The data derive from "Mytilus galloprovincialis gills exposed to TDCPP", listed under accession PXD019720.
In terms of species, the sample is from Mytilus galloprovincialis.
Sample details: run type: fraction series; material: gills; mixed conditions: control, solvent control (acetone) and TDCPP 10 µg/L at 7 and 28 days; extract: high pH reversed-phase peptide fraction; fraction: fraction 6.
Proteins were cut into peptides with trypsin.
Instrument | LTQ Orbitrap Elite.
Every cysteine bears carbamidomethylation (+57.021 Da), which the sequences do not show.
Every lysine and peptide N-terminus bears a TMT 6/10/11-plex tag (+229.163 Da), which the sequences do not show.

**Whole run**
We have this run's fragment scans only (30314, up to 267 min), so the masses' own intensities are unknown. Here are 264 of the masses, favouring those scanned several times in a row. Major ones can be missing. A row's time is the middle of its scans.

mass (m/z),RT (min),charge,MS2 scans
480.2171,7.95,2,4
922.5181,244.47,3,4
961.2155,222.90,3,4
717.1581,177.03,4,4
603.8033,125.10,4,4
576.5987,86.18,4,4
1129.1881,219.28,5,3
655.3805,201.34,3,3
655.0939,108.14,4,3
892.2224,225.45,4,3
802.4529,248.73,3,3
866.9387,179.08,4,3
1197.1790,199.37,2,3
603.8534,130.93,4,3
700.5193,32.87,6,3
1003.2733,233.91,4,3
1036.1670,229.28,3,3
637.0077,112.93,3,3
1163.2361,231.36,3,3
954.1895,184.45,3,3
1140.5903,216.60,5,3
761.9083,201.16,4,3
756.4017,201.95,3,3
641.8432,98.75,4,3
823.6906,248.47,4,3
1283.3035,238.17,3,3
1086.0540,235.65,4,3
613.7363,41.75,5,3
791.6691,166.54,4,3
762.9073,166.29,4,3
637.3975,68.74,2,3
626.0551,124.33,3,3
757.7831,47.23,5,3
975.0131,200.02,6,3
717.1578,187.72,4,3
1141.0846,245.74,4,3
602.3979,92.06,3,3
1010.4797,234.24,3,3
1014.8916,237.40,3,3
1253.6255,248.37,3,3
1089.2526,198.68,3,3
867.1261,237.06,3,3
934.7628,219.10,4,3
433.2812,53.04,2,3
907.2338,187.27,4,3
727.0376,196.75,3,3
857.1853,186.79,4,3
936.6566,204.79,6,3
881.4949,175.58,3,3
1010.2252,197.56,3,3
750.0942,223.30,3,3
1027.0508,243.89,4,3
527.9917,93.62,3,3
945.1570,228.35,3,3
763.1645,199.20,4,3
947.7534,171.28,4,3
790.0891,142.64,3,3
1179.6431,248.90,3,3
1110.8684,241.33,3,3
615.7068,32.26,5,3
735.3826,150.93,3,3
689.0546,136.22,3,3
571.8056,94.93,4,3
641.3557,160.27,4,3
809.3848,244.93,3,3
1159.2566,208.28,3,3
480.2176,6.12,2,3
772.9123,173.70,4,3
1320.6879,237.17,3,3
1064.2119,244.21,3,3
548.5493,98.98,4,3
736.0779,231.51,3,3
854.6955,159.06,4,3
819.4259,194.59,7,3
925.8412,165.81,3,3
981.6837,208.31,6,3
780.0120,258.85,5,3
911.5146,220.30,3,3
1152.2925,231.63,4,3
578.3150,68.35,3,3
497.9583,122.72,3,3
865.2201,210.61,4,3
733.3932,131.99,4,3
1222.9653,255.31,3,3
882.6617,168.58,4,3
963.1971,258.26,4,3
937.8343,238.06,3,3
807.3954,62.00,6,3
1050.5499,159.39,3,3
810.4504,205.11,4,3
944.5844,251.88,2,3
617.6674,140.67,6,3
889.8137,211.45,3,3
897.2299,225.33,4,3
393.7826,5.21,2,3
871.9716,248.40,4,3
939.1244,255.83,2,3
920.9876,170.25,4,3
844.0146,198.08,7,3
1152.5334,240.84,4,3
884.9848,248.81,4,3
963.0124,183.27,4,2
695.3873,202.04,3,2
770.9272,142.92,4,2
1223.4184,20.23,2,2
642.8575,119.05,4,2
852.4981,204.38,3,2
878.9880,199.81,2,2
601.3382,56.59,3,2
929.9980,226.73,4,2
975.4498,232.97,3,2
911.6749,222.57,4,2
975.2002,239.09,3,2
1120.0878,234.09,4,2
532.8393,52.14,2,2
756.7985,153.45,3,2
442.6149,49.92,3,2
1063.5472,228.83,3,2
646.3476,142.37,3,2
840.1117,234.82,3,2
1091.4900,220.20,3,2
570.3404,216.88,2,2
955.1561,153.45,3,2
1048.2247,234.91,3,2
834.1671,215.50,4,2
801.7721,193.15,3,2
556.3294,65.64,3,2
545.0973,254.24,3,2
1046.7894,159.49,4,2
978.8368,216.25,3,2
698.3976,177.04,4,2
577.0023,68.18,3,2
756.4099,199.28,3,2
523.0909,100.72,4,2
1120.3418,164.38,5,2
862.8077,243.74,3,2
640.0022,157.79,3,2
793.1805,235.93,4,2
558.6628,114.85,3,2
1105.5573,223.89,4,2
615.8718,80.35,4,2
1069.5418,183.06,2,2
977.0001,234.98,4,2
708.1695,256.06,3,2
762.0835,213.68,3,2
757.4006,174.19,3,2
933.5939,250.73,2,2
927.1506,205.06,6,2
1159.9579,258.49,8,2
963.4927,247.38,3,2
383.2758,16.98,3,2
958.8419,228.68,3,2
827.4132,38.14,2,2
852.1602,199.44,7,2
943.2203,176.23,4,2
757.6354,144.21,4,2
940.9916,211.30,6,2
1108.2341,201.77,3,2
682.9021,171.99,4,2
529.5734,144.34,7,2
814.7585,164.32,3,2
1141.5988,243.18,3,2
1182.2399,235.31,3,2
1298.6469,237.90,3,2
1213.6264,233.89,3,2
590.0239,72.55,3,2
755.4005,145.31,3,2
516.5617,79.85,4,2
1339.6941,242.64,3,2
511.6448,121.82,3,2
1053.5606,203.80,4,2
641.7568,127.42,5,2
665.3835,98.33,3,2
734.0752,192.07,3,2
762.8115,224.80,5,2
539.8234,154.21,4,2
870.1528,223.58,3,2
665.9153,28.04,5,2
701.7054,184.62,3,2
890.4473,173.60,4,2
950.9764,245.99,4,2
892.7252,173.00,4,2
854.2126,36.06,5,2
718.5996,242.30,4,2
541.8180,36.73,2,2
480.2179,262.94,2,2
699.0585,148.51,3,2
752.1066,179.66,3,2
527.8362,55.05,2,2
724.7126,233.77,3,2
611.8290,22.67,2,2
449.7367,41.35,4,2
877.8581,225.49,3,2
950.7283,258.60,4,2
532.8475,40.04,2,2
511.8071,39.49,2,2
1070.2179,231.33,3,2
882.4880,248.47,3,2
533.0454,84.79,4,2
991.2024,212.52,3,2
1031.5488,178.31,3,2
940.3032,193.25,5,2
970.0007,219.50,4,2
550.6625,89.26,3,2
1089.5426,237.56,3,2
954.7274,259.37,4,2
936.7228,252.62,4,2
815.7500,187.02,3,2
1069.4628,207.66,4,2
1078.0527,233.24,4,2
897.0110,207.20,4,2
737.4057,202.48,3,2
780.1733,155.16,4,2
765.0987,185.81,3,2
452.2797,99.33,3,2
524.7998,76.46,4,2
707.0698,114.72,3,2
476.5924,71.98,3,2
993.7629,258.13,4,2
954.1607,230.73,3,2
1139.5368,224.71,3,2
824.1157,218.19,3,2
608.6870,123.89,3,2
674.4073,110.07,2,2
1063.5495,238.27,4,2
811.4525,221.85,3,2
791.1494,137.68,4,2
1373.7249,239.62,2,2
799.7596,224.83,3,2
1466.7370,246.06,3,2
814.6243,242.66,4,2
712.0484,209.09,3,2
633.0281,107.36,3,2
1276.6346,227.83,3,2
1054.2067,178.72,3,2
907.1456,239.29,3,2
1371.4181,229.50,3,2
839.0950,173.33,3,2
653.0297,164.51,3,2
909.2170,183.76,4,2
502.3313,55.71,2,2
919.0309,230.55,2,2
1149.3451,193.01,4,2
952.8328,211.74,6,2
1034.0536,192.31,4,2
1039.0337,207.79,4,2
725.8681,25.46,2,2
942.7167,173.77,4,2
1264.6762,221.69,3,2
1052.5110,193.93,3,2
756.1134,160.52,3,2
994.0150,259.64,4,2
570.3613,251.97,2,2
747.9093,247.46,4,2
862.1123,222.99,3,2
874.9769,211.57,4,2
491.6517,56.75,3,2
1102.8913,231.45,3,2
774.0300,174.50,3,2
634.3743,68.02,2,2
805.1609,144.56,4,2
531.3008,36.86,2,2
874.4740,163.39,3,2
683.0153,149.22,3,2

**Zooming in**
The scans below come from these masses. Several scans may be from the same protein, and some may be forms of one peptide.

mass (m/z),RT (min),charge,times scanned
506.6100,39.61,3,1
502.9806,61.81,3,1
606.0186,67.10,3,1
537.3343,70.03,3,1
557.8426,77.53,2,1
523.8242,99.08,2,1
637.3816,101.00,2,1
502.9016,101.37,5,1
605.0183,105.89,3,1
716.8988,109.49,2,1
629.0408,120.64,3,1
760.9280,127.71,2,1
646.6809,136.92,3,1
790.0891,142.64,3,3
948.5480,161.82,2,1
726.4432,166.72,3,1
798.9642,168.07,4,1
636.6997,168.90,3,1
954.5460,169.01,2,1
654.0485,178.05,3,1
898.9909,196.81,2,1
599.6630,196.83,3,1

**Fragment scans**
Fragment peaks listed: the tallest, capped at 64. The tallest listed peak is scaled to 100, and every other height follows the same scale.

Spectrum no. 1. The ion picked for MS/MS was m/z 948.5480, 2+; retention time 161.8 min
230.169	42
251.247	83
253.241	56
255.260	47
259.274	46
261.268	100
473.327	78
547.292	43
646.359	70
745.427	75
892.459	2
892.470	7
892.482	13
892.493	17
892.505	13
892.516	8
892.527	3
Identified fragments:
cleaved tag 230.17
y2+ 473.33
b3+ 547.29
b4+ 646.36
b5+ 745.43
b6+ 892.49
Putative peptide: DTTVVFPSYALPK - fairly confident
From: Mab-21-like nucleotidyltransferase domain-containing protein (MGAL_10B028545, A0A8B6GA12)

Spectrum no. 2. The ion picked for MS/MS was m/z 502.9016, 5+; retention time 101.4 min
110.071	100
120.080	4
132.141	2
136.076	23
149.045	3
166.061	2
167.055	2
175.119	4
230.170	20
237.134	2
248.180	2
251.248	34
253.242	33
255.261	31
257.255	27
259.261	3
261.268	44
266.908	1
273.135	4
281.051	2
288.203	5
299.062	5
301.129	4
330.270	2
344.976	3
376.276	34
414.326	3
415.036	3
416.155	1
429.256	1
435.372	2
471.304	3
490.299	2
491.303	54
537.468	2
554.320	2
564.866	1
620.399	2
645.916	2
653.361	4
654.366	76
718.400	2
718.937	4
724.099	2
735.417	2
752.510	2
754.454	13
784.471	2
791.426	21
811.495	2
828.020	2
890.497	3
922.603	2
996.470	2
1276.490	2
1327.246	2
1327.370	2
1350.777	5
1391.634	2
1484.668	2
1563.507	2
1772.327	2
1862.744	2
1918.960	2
Identified fragments:
immonium H 110.07
immonium F 120.08
immonium Y 136.08
cleaved tag 230.17
internal VH 237.13
internal HY-CO 273.14
internal HY 301.13
y1+ 376.28
internal HYD 416.16
y2+ 491.30
y3+ 654.37
b6++ 718.94
b7++ 754.45
y4+ 791.43
y5+ 890.50
Putative peptide: KKDFETAIVHYDK - confident
From: Stress-induced-phosphoprotein 1 (MGAL_10B006565, A0A8B6HJH3)

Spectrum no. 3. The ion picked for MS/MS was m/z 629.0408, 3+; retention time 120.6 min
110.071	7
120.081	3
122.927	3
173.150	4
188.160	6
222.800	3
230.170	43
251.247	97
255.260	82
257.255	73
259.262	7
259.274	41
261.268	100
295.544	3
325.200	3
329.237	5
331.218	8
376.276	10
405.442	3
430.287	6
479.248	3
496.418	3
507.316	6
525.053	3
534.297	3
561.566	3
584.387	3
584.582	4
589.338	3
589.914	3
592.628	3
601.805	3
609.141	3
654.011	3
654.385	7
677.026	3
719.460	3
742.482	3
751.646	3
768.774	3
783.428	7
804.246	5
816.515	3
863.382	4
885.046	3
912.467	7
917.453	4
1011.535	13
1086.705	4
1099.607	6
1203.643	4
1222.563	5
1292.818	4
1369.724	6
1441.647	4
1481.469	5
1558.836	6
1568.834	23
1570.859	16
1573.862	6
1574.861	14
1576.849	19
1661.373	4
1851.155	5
Identified fragments:
immonium F 120.08
cleaved tag 230.17
b1+ 331.22
y1+ 376.28
b2+ 430.29
y2+ 507.32
y3+ 654.39
y4+ 783.43
y5+ 912.47
y6+ 1011.54
Putative peptide: TVSKVEEFMK - fairly confident
From: 6-phosphogluconate dehydrogenase, decarboxylating (MGAL_10B021916, A0A8B6H4C2)

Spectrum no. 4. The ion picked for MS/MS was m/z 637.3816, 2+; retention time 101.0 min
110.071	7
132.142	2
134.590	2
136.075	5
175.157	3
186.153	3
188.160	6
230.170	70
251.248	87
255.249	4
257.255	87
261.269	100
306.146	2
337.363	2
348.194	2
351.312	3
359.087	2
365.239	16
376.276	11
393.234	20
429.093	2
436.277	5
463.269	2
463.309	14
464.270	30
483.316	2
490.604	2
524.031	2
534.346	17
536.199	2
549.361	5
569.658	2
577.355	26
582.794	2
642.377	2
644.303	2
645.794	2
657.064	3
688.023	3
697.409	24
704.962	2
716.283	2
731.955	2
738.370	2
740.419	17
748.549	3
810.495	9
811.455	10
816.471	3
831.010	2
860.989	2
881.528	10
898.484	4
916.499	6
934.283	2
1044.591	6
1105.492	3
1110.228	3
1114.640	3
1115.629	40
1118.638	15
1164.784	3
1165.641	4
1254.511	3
Identified fragments:
immonium Y 136.08
cleaved tag 230.17
internal ALY 348.19
a1+ 365.24
y1+ 376.28
b1+ 393.23
a2+ 436.28
y2+ 463.31
b2+ 464.27
y3+ 534.35
a3+ 549.36
b3+ 577.36
y4+ 697.41
b4+ 740.42
y5+ 810.50
b5+ 811.46
y6+ 881.53
b6+ 898.48
Putative peptide: YALYASK - confident
From: 6-phosphogluconate dehydrogenase, decarboxylating (MGAL_10B021916, A0A8B6H4C2)

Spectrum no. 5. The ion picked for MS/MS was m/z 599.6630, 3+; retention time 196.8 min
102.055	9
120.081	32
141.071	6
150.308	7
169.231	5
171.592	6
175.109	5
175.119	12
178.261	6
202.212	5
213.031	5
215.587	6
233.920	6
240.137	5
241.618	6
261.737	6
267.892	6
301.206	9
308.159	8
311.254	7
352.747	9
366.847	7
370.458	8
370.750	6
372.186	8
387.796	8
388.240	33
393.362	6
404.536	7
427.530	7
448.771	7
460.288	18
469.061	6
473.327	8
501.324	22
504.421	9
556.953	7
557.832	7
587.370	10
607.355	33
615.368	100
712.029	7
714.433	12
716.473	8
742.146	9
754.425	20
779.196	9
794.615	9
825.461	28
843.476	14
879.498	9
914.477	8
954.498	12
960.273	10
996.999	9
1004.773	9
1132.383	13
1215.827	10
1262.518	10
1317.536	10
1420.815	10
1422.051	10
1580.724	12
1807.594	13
Identified fragments:
immonium E 102.06
immonium F 120.08
y1+ 175.12
b1+ 301.21
b2+ 388.24
y4+ 460.29
a3+ 473.33
b3+ 501.32
a4+ 587.37
y5+ 607.36
b4+ 615.37
b5+ 714.43
y6+ 754.43
y7+ 825.46
b6+ 843.48
y8+ 954.50
Putative peptide: ASINVEEAFFTLAR - confident
From: Ras-related protein Rab-8A (MGAL_10B080464, A0A8B6CVN8)

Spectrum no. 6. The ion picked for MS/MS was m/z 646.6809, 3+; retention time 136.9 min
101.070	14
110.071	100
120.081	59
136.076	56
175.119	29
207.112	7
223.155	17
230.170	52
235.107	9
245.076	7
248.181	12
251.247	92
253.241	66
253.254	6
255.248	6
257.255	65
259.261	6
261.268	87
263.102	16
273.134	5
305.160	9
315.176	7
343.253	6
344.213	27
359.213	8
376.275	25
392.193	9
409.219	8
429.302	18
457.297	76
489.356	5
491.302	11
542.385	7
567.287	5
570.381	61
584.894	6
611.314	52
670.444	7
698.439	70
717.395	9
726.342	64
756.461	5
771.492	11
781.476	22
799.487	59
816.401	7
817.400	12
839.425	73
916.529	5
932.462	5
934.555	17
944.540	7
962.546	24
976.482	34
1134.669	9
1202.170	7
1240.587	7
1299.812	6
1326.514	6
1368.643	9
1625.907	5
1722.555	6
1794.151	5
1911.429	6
Identified fragments:
immonium Q 101.07
immonium H 110.07
immonium F 120.08
immonium Y 136.08
y1+ 175.12
internal SF-CO 207.11
cleaved tag 230.17
internal SF 235.11
y2-NH3+ 305.16
b1+ 344.21
y3-NH3+ 392.19
y3+ 409.22
a2+ 429.30
b2+ 457.30
a3+ 542.39
b3+ 570.38
y5+ 611.31
a4+ 670.44
b4+ 698.44
y6+ 726.34
a5+ 771.49
b5-H2O+ 781.48
b5+ 799.49
y7+ 839.43
a6+ 934.56
b6-H2O+ 944.54
b6+ 962.55
y8+ 976.48
y10+ 1240.59
y11+ 1368.64
Putative peptide: NILQTYHIDTTSFR - confident
From: Apolipoprotein D (MGAL_10B054425, A0A8B6EI55)

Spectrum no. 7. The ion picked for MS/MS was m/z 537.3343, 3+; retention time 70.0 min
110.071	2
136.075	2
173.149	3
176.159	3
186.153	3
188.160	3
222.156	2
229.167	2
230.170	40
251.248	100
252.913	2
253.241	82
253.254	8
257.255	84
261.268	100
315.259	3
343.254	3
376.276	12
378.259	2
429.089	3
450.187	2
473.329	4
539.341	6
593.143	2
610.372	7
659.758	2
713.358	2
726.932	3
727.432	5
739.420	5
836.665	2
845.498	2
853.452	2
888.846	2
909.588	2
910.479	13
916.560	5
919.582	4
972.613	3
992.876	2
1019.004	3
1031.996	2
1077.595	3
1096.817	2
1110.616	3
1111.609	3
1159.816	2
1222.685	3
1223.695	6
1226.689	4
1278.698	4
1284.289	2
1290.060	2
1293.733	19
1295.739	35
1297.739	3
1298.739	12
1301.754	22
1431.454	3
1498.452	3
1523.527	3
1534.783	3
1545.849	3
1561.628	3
Identified fragments:
immonium Y 136.08
cleaved tag 230.17
a1+ 315.26
b1+ 343.25
y1+ 376.28
y2+ 539.34
y3+ 610.37
y4+ 739.42
y5+ 853.45
y6+ 910.48
Putative peptide: LKGNEAYK - fairly confident
From: Stress-induced-phosphoprotein 1 (MGAL_10B006565, A0A8B6HJH3)

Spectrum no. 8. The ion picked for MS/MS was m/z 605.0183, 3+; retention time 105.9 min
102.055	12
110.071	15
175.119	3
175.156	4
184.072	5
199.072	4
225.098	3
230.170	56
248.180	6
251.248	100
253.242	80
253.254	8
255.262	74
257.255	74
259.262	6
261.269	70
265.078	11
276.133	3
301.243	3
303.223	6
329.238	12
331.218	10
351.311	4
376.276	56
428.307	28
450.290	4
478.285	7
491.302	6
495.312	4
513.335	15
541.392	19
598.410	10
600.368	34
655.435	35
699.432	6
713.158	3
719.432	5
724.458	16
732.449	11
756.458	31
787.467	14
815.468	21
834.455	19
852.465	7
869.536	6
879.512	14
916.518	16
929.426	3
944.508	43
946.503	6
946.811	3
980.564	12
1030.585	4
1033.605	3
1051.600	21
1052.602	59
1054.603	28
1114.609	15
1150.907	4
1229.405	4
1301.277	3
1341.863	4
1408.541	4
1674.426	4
Identified fragments:
immonium E 102.06
immonium H 110.07
cleaved tag 230.17
a1+ 301.24
b1+ 329.24
y1+ 376.28
b2+ 428.31
y2+ 513.34
b3+ 541.39
b4+ 598.41
y3+ 600.37
b5+ 655.44
y4+ 699.43
y5+ 756.46
a6+ 787.47
b6+ 815.47
y6+ 869.54
a7+ 916.52
b7+ 944.51
y7-H2O+ 980.56
b9+ 1114.61
Putative peptide: VVIGGCELGVSHK - confident
From: GH29D-like beta-sandwich domain-containing protein (AM593_09402, A0A3L5TQE9)

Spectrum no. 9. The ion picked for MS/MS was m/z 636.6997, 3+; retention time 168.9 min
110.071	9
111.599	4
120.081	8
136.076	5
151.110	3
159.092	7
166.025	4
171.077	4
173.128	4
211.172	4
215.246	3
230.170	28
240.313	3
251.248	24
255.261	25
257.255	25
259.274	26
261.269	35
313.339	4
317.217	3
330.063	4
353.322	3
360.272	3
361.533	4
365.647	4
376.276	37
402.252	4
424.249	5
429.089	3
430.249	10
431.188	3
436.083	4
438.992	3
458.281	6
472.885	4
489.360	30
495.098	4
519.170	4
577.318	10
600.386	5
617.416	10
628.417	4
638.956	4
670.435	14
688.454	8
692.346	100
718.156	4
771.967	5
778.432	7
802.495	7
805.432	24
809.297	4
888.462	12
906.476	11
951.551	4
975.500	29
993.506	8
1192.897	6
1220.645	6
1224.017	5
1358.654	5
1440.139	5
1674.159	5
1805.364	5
Identified fragments:
immonium F 120.08
cleaved tag 230.17
y1+ 376.28
a2+ 402.25
b2+ 430.25
y2+ 489.36
b3+ 577.32
y3-NH3+ 600.39
y3+ 617.42
y4+ 688.45
b4+ 692.35
y5+ 802.50
b5+ 805.43
b6-H2O+ 888.46
b6+ 906.48
b7-H2O+ 975.50
b7+ 993.51
b9+ 1220.65
Putative peptide: AEFDLTSLNAQLK - confident
From: C1q domain-containing protein (MGAL_10B068460, A0A8B6BRR3)

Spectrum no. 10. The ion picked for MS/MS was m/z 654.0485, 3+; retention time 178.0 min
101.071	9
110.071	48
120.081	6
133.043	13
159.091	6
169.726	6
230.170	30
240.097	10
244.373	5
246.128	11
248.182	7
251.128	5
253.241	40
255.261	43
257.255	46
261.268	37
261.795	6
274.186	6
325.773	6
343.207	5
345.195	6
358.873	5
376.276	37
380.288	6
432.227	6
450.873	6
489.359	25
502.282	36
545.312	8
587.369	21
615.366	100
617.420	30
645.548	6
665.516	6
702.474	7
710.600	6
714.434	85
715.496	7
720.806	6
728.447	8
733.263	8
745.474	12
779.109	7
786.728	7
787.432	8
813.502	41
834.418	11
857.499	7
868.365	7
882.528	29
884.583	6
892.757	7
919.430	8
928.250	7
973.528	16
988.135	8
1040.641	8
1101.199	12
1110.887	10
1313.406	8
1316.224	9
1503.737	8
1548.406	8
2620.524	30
Identified fragments:
immonium Q 101.07
immonium C(cam) 133.04
cleaved tag 230.17
y1+ 376.28
y2+ 489.36
b3+ 502.28
a4+ 587.37
b4+ 615.37
y3+ 617.42
b5+ 714.43
y4-NH3+ 728.45
y4+ 745.47
b6+ 813.50
y5-NH3+ 857.50
b7+ 973.53
Putative peptide: ASNLVVCIEQQLK - confident
From: Ig-like domain-containing protein (MGAL_10B071554, A0A8B6EEH3)

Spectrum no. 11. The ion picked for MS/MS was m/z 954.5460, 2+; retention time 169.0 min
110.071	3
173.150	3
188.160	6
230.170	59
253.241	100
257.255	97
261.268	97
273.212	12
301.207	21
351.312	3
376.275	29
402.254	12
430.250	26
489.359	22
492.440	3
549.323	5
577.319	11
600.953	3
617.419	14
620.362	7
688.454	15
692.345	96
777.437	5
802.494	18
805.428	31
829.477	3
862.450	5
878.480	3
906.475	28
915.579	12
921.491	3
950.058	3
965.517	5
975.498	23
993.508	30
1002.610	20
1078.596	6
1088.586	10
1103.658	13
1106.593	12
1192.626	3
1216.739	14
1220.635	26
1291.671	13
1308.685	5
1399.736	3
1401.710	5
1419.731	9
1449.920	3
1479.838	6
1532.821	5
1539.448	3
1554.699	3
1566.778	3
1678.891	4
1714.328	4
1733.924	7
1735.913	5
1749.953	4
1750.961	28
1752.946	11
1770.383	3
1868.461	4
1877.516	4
The same neutral mass as scan 9, in a different charge state and at about the same time. The peaks in common include scan 9's b6+, b7+, b9+, y1+, y2+, y3+, y4+ and y5+.
Identified fragments:
cleaved tag 230.17
a1+ 273.21
b1+ 301.21
y1+ 376.28
a2+ 402.25
b2+ 430.25
y2+ 489.36
a3+ 549.32
b3+ 577.32
y3+ 617.42
y4+ 688.45
b4+ 692.35
a5+ 777.44
y5+ 802.49
b5+ 805.43
a6+ 878.48
b6+ 906.48
y6+ 915.58
a7+ 965.52
b7-H2O+ 975.50
b7+ 993.51
y7+ 1002.61
a8+ 1078.60
b8-H2O+ 1088.59
y8+ 1103.66
b8+ 1106.59
y9+ 1216.74
b9+ 1220.64
b10+ 1291.67
b11-H2O+ 1401.71
b11+ 1419.73
b12+ 1532.82
Putative peptide: AEFDLTSLNAQLK - confident
From: C1q domain-containing protein (MGAL_10B068460, A0A8B6BRR3)

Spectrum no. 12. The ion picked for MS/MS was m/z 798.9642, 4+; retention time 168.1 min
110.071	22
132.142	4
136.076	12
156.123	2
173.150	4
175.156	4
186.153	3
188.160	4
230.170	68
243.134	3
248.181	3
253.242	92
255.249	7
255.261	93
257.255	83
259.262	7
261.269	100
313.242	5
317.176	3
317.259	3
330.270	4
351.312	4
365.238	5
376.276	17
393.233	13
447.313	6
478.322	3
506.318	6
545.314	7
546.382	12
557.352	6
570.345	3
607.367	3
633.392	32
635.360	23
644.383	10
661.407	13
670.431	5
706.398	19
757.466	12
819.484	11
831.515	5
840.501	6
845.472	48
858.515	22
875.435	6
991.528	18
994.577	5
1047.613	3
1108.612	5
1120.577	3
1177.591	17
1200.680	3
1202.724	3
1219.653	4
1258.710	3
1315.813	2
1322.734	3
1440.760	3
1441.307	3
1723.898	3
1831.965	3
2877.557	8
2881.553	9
Identified fragments:
immonium Y 136.08
cleaved tag 230.17
a1+ 365.24
y1+ 376.28
b1+ 393.23
y2+ 447.31
a2+ 478.32
b2+ 506.32
internal KPD 570.35
a3+ 607.37
y3+ 633.39
b3+ 635.36
b4+ 706.40
b5+ 819.48
y5+ 845.47
b7+ 991.53
b9+ 1177.59
y6+ 1202.72
y7+ 1315.81
Putative peptide: YLEALGDADKTIEIKPDWAK - confident
From: Stress-induced-phosphoprotein 1 (MGAL_10B006565, A0A8B6HJH3)

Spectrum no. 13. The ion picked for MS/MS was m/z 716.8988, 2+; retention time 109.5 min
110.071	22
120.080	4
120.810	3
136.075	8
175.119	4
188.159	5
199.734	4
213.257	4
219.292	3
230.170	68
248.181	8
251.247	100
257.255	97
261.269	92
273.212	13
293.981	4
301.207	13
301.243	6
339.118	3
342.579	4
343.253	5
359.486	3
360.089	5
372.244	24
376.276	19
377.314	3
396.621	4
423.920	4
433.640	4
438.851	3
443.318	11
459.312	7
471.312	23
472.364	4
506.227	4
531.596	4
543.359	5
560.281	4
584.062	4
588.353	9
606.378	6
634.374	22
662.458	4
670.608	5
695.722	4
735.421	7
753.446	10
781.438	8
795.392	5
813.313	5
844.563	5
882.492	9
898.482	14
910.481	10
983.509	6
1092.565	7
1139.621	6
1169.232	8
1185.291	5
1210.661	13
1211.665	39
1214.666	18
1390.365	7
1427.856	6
Identified fragments:
immonium F 120.08
immonium Y 136.08
cleaved tag 230.17
a1+ 273.21
b1+ 301.21
b2+ 372.24
y1+ 376.28
a3+ 443.32
y2-CH4SO+ 459.31
b3+ 471.31
y3-CH4SO+ 588.35
a4+ 606.38
b4+ 634.37
y4-CH4SO+ 735.42
a5+ 753.45
b5+ 781.44
a6+ 882.49
y5-CH4SO+ 898.48
b6+ 910.48
Putative peptide: AAVYFEM(ox)K - confident
From: Stress-induced-phosphoprotein 1 (MGAL_10B006565, A0A8B6HJH3)

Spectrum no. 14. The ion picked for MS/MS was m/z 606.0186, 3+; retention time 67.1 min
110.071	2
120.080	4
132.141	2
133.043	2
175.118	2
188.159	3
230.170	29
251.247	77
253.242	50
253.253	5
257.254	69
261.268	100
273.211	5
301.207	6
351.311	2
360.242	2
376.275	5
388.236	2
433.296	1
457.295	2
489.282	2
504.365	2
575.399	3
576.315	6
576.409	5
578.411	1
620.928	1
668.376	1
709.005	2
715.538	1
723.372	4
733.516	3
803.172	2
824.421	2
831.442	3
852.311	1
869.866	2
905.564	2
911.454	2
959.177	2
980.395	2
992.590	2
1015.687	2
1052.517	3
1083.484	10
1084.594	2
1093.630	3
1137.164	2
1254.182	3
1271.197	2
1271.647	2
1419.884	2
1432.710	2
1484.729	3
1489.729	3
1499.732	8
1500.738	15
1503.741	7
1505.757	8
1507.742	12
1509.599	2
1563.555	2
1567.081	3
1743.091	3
Identified fragments:
immonium F 120.08
cleaved tag 230.17
a1+ 273.21
b1+ 301.21
a2+ 360.24
y1+ 376.28
b2+ 388.24
b3+ 489.28
b4+ 576.32
b5+ 723.37
y2+ 733.52
b6+ 824.42
y4+ 905.56
b7+ 911.45
y5+ 992.59
Putative peptide: ASTSFTSGDKK - fairly confident
From: TIR domain-containing protein (MGAL_10B068534, A0A8B6CDI7)

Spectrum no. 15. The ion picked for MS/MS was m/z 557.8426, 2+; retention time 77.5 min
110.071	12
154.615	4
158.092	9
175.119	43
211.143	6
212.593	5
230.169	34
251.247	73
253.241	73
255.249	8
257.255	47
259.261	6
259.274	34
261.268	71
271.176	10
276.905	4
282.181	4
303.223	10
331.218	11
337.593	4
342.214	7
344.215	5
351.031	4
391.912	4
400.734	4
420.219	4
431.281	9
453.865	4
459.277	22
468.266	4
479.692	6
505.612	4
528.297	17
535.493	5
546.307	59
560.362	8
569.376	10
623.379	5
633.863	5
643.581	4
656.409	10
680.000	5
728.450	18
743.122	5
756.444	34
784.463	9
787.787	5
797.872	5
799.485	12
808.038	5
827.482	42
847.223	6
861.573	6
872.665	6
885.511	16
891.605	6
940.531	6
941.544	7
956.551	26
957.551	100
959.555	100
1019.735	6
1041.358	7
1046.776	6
Identified fragments:
y1-NH3+ 158.09
y1+ 175.12
cleaved tag 230.17
y2-NH3+ 271.18
internal PIA 282.18
a1+ 303.22
b1+ 331.22
y3-NH3+ 342.21
a2+ 431.28
b2+ 459.28
b3-H2O+ 528.30
b3+ 546.31
y5+ 569.38
y6+ 656.41
a5+ 728.45
b5+ 756.44
y7+ 784.46
a6+ 799.49
b6+ 827.48
Putative peptide: TQSPIALR - confident
From: Rootletin (MGAL_10B045041, A0A8B6DSH5)

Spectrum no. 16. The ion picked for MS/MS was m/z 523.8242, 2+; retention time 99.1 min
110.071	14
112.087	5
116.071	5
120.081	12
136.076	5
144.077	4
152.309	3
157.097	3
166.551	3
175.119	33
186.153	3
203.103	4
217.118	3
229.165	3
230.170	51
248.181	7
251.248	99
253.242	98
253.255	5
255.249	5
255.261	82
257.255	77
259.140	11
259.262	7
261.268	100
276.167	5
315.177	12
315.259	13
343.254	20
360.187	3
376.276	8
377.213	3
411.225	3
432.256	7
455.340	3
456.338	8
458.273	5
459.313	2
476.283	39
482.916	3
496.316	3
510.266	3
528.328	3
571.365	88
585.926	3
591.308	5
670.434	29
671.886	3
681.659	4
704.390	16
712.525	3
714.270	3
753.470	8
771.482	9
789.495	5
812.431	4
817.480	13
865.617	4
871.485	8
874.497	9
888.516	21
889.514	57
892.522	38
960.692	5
Identified fragments:
immonium R-NH3 112.09
y1+ 175.12
cleaved tag 230.17
y2-NH3+ 259.14
y2+ 276.17
a1+ 315.26
b1+ 343.25
y3-NH3+ 360.19
y3+ 377.21
b2+ 456.34
y4-H2O+ 458.27
y4+ 476.28
b3+ 571.37
y5+ 591.31
b4+ 670.43
y6+ 704.39
b5-H2O+ 753.47
b5+ 771.48
Putative peptide: LIDVTTR - confident
From: Rootletin (MGAL_10B045041, A0A8B6DSH5)

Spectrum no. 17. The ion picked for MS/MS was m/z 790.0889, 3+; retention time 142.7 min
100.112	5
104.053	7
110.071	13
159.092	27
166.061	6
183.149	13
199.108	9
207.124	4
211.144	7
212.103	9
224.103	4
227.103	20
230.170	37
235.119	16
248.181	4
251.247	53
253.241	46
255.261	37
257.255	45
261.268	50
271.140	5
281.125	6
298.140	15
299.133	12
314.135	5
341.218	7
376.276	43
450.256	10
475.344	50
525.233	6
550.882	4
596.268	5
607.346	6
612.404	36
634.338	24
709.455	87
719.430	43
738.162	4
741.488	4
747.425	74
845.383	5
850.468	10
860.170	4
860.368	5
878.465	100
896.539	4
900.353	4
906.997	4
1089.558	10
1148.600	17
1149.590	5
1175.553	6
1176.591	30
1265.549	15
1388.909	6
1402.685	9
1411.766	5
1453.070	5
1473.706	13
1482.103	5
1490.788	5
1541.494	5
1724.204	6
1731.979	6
Identified fragments:
immonium M 104.05
immonium H 110.07
immonium W 159.09
internal PE-CO 199.11
internal PH-CO 207.12
internal PGG 212.10
internal PE 227.10
cleaved tag 230.17
internal PH 235.12
internal PEA 298.14
internal PGGS 299.13
internal SPE 314.14
y1+ 376.28
b2+ 450.26
y2+ 475.34
internal PGGSPE 525.23
y3+ 612.40
b4+ 634.34
y4+ 709.46
a5+ 719.43
b5+ 747.43
a6+ 850.47
b6+ 878.47
b9+ 1089.56
a10+ 1148.60
b10+ 1176.59
b12+ 1402.69
y12+ 1490.79
Putative peptide: YGPSLMPGGSPEAWPHVK - confident
From: 6-phosphogluconate dehydrogenase, decarboxylating (MGAL_10B021916, A0A8B6H4C2)

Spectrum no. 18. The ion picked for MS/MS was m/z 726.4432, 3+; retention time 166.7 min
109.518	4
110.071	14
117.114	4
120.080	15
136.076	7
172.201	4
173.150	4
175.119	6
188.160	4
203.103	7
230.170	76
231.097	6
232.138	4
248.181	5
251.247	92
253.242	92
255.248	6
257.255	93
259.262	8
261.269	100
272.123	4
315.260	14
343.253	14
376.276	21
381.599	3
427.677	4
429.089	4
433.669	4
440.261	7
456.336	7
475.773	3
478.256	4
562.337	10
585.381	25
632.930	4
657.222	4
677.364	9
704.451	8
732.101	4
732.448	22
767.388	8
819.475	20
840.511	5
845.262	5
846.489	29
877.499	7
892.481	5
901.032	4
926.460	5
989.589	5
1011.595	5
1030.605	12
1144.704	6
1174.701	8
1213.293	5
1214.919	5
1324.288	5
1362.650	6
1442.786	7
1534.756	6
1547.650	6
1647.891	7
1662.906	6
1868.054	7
Identified fragments:
immonium F 120.08
cleaved tag 230.17
a1+ 315.26
b1+ 343.25
y1+ 376.28
b2+ 456.34
y3+ 562.34
b3+ 585.38
y4+ 677.36
a4+ 704.45
b4+ 732.45
b5+ 846.49
b7+ 1030.61
Putative peptide: LLEFNLALKDADK - confident
From: Stress-induced-phosphoprotein 1 (MGAL_10B006565, A0A8B6HJH3)

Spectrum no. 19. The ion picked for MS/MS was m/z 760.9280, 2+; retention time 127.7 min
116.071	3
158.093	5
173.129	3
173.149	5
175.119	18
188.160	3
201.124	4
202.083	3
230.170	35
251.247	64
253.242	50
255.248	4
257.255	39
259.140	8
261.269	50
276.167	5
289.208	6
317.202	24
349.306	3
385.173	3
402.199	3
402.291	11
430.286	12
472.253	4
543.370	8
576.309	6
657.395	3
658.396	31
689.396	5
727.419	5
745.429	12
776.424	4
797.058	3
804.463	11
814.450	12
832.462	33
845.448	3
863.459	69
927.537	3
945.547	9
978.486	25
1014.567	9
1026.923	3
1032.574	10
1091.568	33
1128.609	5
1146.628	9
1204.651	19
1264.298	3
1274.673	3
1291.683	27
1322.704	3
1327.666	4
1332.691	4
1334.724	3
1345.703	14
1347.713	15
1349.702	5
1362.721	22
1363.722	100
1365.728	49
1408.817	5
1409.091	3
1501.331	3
Identified fragments:
y1-NH3+ 158.09
internal SL-CO 173.13
y1+ 175.12
internal SL 201.12
internal SN 202.08
cleaved tag 230.17
y2-NH3+ 259.14
y2+ 276.17
a1+ 289.21
b1+ 317.20
internal SLSN 402.20
a2+ 402.29
b2+ 430.29
y4-NH3+ 472.25
b3+ 543.37
y5+ 576.31
b4+ 658.40
y6+ 689.40
b5-H2O+ 727.42
b5+ 745.43
y7+ 776.42
a6+ 804.46
b6-H2O+ 814.45
b6+ 832.46
y8-H2O+ 845.45
y8+ 863.46
b7-H2O+ 927.54
b7+ 945.55
y9+ 978.49
b8-H2O+ 1014.57
b8+ 1032.57
y10+ 1091.57
b9-H2O+ 1128.61
b9+ 1146.63
y11+ 1204.65
Putative peptide: SILDSSLSNVTR - confident
From: Rootletin (MGAL_10B045041, A0A8B6DSH5)

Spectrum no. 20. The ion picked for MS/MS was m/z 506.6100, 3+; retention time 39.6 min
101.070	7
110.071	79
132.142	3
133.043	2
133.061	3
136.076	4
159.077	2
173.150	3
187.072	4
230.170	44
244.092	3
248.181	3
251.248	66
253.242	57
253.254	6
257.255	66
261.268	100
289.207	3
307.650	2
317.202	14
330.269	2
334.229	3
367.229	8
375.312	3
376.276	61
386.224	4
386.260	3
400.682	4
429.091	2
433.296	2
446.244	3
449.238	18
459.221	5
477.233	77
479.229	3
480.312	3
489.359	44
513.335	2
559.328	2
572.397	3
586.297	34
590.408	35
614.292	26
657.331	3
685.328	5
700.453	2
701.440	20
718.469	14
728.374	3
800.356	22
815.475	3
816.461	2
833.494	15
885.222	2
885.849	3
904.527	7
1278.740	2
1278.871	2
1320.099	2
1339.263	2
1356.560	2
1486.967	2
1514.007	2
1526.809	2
Identified fragments:
immonium Q 101.07
immonium H 110.07
immonium C(cam) 133.04
internal AD-CO 159.08
internal AD 187.07
cleaved tag 230.17
internal DQ 244.09
a1+ 289.21
b3++ 307.65
b1+ 317.20
y1+ 376.28
b5++ 400.68
a2+ 449.24
b2-H2O+ 459.22
b2+ 477.23
y2+ 489.36
y3-H2O+ 572.40
a3+ 586.30
y3+ 590.41
b3+ 614.29
a4+ 657.33
b4+ 685.33
y4-H2O+ 700.45
y4-NH3+ 701.44
y4+ 718.47
b5+ 800.36
y5-H2O+ 815.48
y5-NH3+ 816.46
y5+ 833.49
y6+ 904.53
Putative peptide: SCHADQTLK - confident
From: TIR domain-containing protein (MGAL_10B068534, A0A8B6CDI7)

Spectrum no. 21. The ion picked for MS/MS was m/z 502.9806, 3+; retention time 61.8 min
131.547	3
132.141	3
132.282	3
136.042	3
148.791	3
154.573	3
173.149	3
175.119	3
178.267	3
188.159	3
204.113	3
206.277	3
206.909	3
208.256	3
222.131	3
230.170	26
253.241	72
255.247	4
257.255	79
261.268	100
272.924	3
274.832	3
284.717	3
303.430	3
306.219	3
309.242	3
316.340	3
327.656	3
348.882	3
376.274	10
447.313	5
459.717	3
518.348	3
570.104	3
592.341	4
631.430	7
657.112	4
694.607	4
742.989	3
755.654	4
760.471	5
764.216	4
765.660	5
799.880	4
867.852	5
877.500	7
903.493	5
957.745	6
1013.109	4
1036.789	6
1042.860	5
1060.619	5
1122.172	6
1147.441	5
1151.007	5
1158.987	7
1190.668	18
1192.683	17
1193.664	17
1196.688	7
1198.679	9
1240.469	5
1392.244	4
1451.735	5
Identified fragments:
cleaved tag 230.17
y1+ 376.27
y2+ 447.31
y3+ 518.35
y4+ 631.43
y5+ 760.47
b5+ 1060.62
Putative peptide: CKELAAK - fairly confident
From: 6-phosphogluconate dehydrogenase, decarboxylating (MGAL_10B021916, A0A8B6H4C2)

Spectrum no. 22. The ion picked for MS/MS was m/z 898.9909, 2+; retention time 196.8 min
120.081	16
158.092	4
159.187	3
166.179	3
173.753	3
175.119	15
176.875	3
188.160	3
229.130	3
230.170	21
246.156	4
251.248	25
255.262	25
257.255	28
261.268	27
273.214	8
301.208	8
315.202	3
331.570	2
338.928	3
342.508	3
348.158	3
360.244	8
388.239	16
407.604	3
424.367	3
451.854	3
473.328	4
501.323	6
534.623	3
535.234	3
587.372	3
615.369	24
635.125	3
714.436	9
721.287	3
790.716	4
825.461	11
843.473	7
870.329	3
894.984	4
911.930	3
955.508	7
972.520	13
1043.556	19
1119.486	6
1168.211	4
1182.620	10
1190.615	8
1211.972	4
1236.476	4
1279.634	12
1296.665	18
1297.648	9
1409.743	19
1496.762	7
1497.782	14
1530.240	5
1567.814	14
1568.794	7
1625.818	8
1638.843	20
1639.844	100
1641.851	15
Same neutral mass as scan 5, in a different charge state and at about the same time. Recurring here: that scan's b1+, b2+, b3+, b4+, b5+, b6+, y1+ and y7+.
Identified fragments:
immonium F 120.08
y1-NH3+ 158.09
y1+ 175.12
y2-NH3+ 229.13
cleaved tag 230.17
y2+ 246.16
a1+ 273.21
b1+ 301.21
internal EAF 348.16
a2+ 360.24
b2+ 388.24
a3+ 473.33
b3+ 501.32
a4+ 587.37
b4+ 615.37
b5+ 714.44
y7+ 825.46
b6+ 843.47
b7+ 972.52
b8+ 1043.56
y10+ 1182.62
b9+ 1190.62
y11-NH3+ 1279.63
y11+ 1296.67
y12+ 1409.74
y13+ 1496.76
Putative peptide: ASINVEEAFFTLAR - confident
From: Ras-related protein Rab-8A (MGAL_10B080464, A0A8B6CVN8)

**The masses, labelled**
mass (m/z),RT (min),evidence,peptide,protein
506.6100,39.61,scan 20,SCHADQTLK,TIR domain-containing protein (A0A8B6CDI7)
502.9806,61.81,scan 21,CKELAAK,"6-phosphogluconate dehydrogenase, decarboxylating (A0A8B6H4C2)"
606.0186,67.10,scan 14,ASTSFTSGDKK,TIR domain-containing protein (A0A8B6CDI7)
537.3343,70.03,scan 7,LKGNEAYK,Stress-induced-phosphoprotein 1 (A0A8B6HJH3)
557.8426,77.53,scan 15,TQSPIALR,Rootletin (A0A8B6DSH5)
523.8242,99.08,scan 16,LIDVTTR,Rootletin (A0A8B6DSH5)
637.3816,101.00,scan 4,YALYASK,"6-phosphogluconate dehydrogenase, decarboxylating (A0A8B6H4C2)"
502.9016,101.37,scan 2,KKDFETAIVHYDK,Stress-induced-phosphoprotein 1 (A0A8B6HJH3)
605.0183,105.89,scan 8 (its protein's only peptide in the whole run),VVIGGCELGVSHK,GH29D-like beta-sandwich domain-containing protein (A0A3L5TQE9) (rests on one peptide)
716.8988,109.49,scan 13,AAVYFEM(ox)K,Stress-induced-phosphoprotein 1 (A0A8B6HJH3)
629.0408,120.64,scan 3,TVSKVEEFMK,"6-phosphogluconate dehydrogenase, decarboxylating (A0A8B6H4C2)"
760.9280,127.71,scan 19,SILDSSLSNVTR,Rootletin (A0A8B6DSH5)
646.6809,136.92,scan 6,NILQTYHIDTTSFR,Apolipoprotein D (A0A8B6EI55)
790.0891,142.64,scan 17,YGPSLMPGGSPEAWPHVK,"6-phosphogluconate dehydrogenase, decarboxylating (A0A8B6H4C2)"
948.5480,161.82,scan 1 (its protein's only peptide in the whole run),DTTVVFPSYALPK,Mab-21-like nucleotidyltransferase domain-containing protein (A0A8B6GA12) (rests on one peptide)
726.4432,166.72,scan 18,LLEFNLALKDADK,Stress-induced-phosphoprotein 1 (A0A8B6HJH3)
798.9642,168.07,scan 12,YLEALGDADKTIEIKPDWAK,Stress-induced-phosphoprotein 1 (A0A8B6HJH3)
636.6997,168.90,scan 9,AEFDLTSLNAQLK,C1q domain-containing protein (A0A8B6BRR3)
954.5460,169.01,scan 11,AEFDLTSLNAQLK,C1q domain-containing protein (A0A8B6BRR3)
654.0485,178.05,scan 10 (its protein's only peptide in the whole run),ASNLVVCIEQQLK,Ig-like domain-containing protein (A0A8B6EEH3) (rests on one peptide)
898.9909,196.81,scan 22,ASINVEEAFFTLAR,Ras-related protein Rab-8A (A0A8B6CVN8)
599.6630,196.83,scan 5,ASINVEEAFFTLAR,Ras-related protein Rab-8A (A0A8B6CVN8)

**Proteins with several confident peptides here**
- Scans 2, 7, 12, 13 and 18: 5 peptides of Stress-induced-phosphoprotein 1 (MGAL_10B006565, A0A8B6HJH3). These scans cover residues 59-78, 247-267, 283-290 and 424-436 of its 557 residues.
- Scans 3, 4, 17 and 21: 4 peptides of 6-phosphogluconate dehydrogenase, decarboxylating (MGAL_10B021916, A0A8B6H4C2). These scans cover residues 86-95, 160-166, 184-201 and 371-377 of its 529 residues.
- Scans 14 and 20: 2 peptides of TIR domain-containing protein (MGAL_10B068534, A0A8B6CDI7). These scans cover residues 301-311 and 587-595 of its 723 residues.
- Scans 15, 16 and 19: 3 peptides of Rootletin (MGAL_10B045041, A0A8B6DSH5). These scans cover residues 42-48, 122-133 and 189-196 of its 201 residues.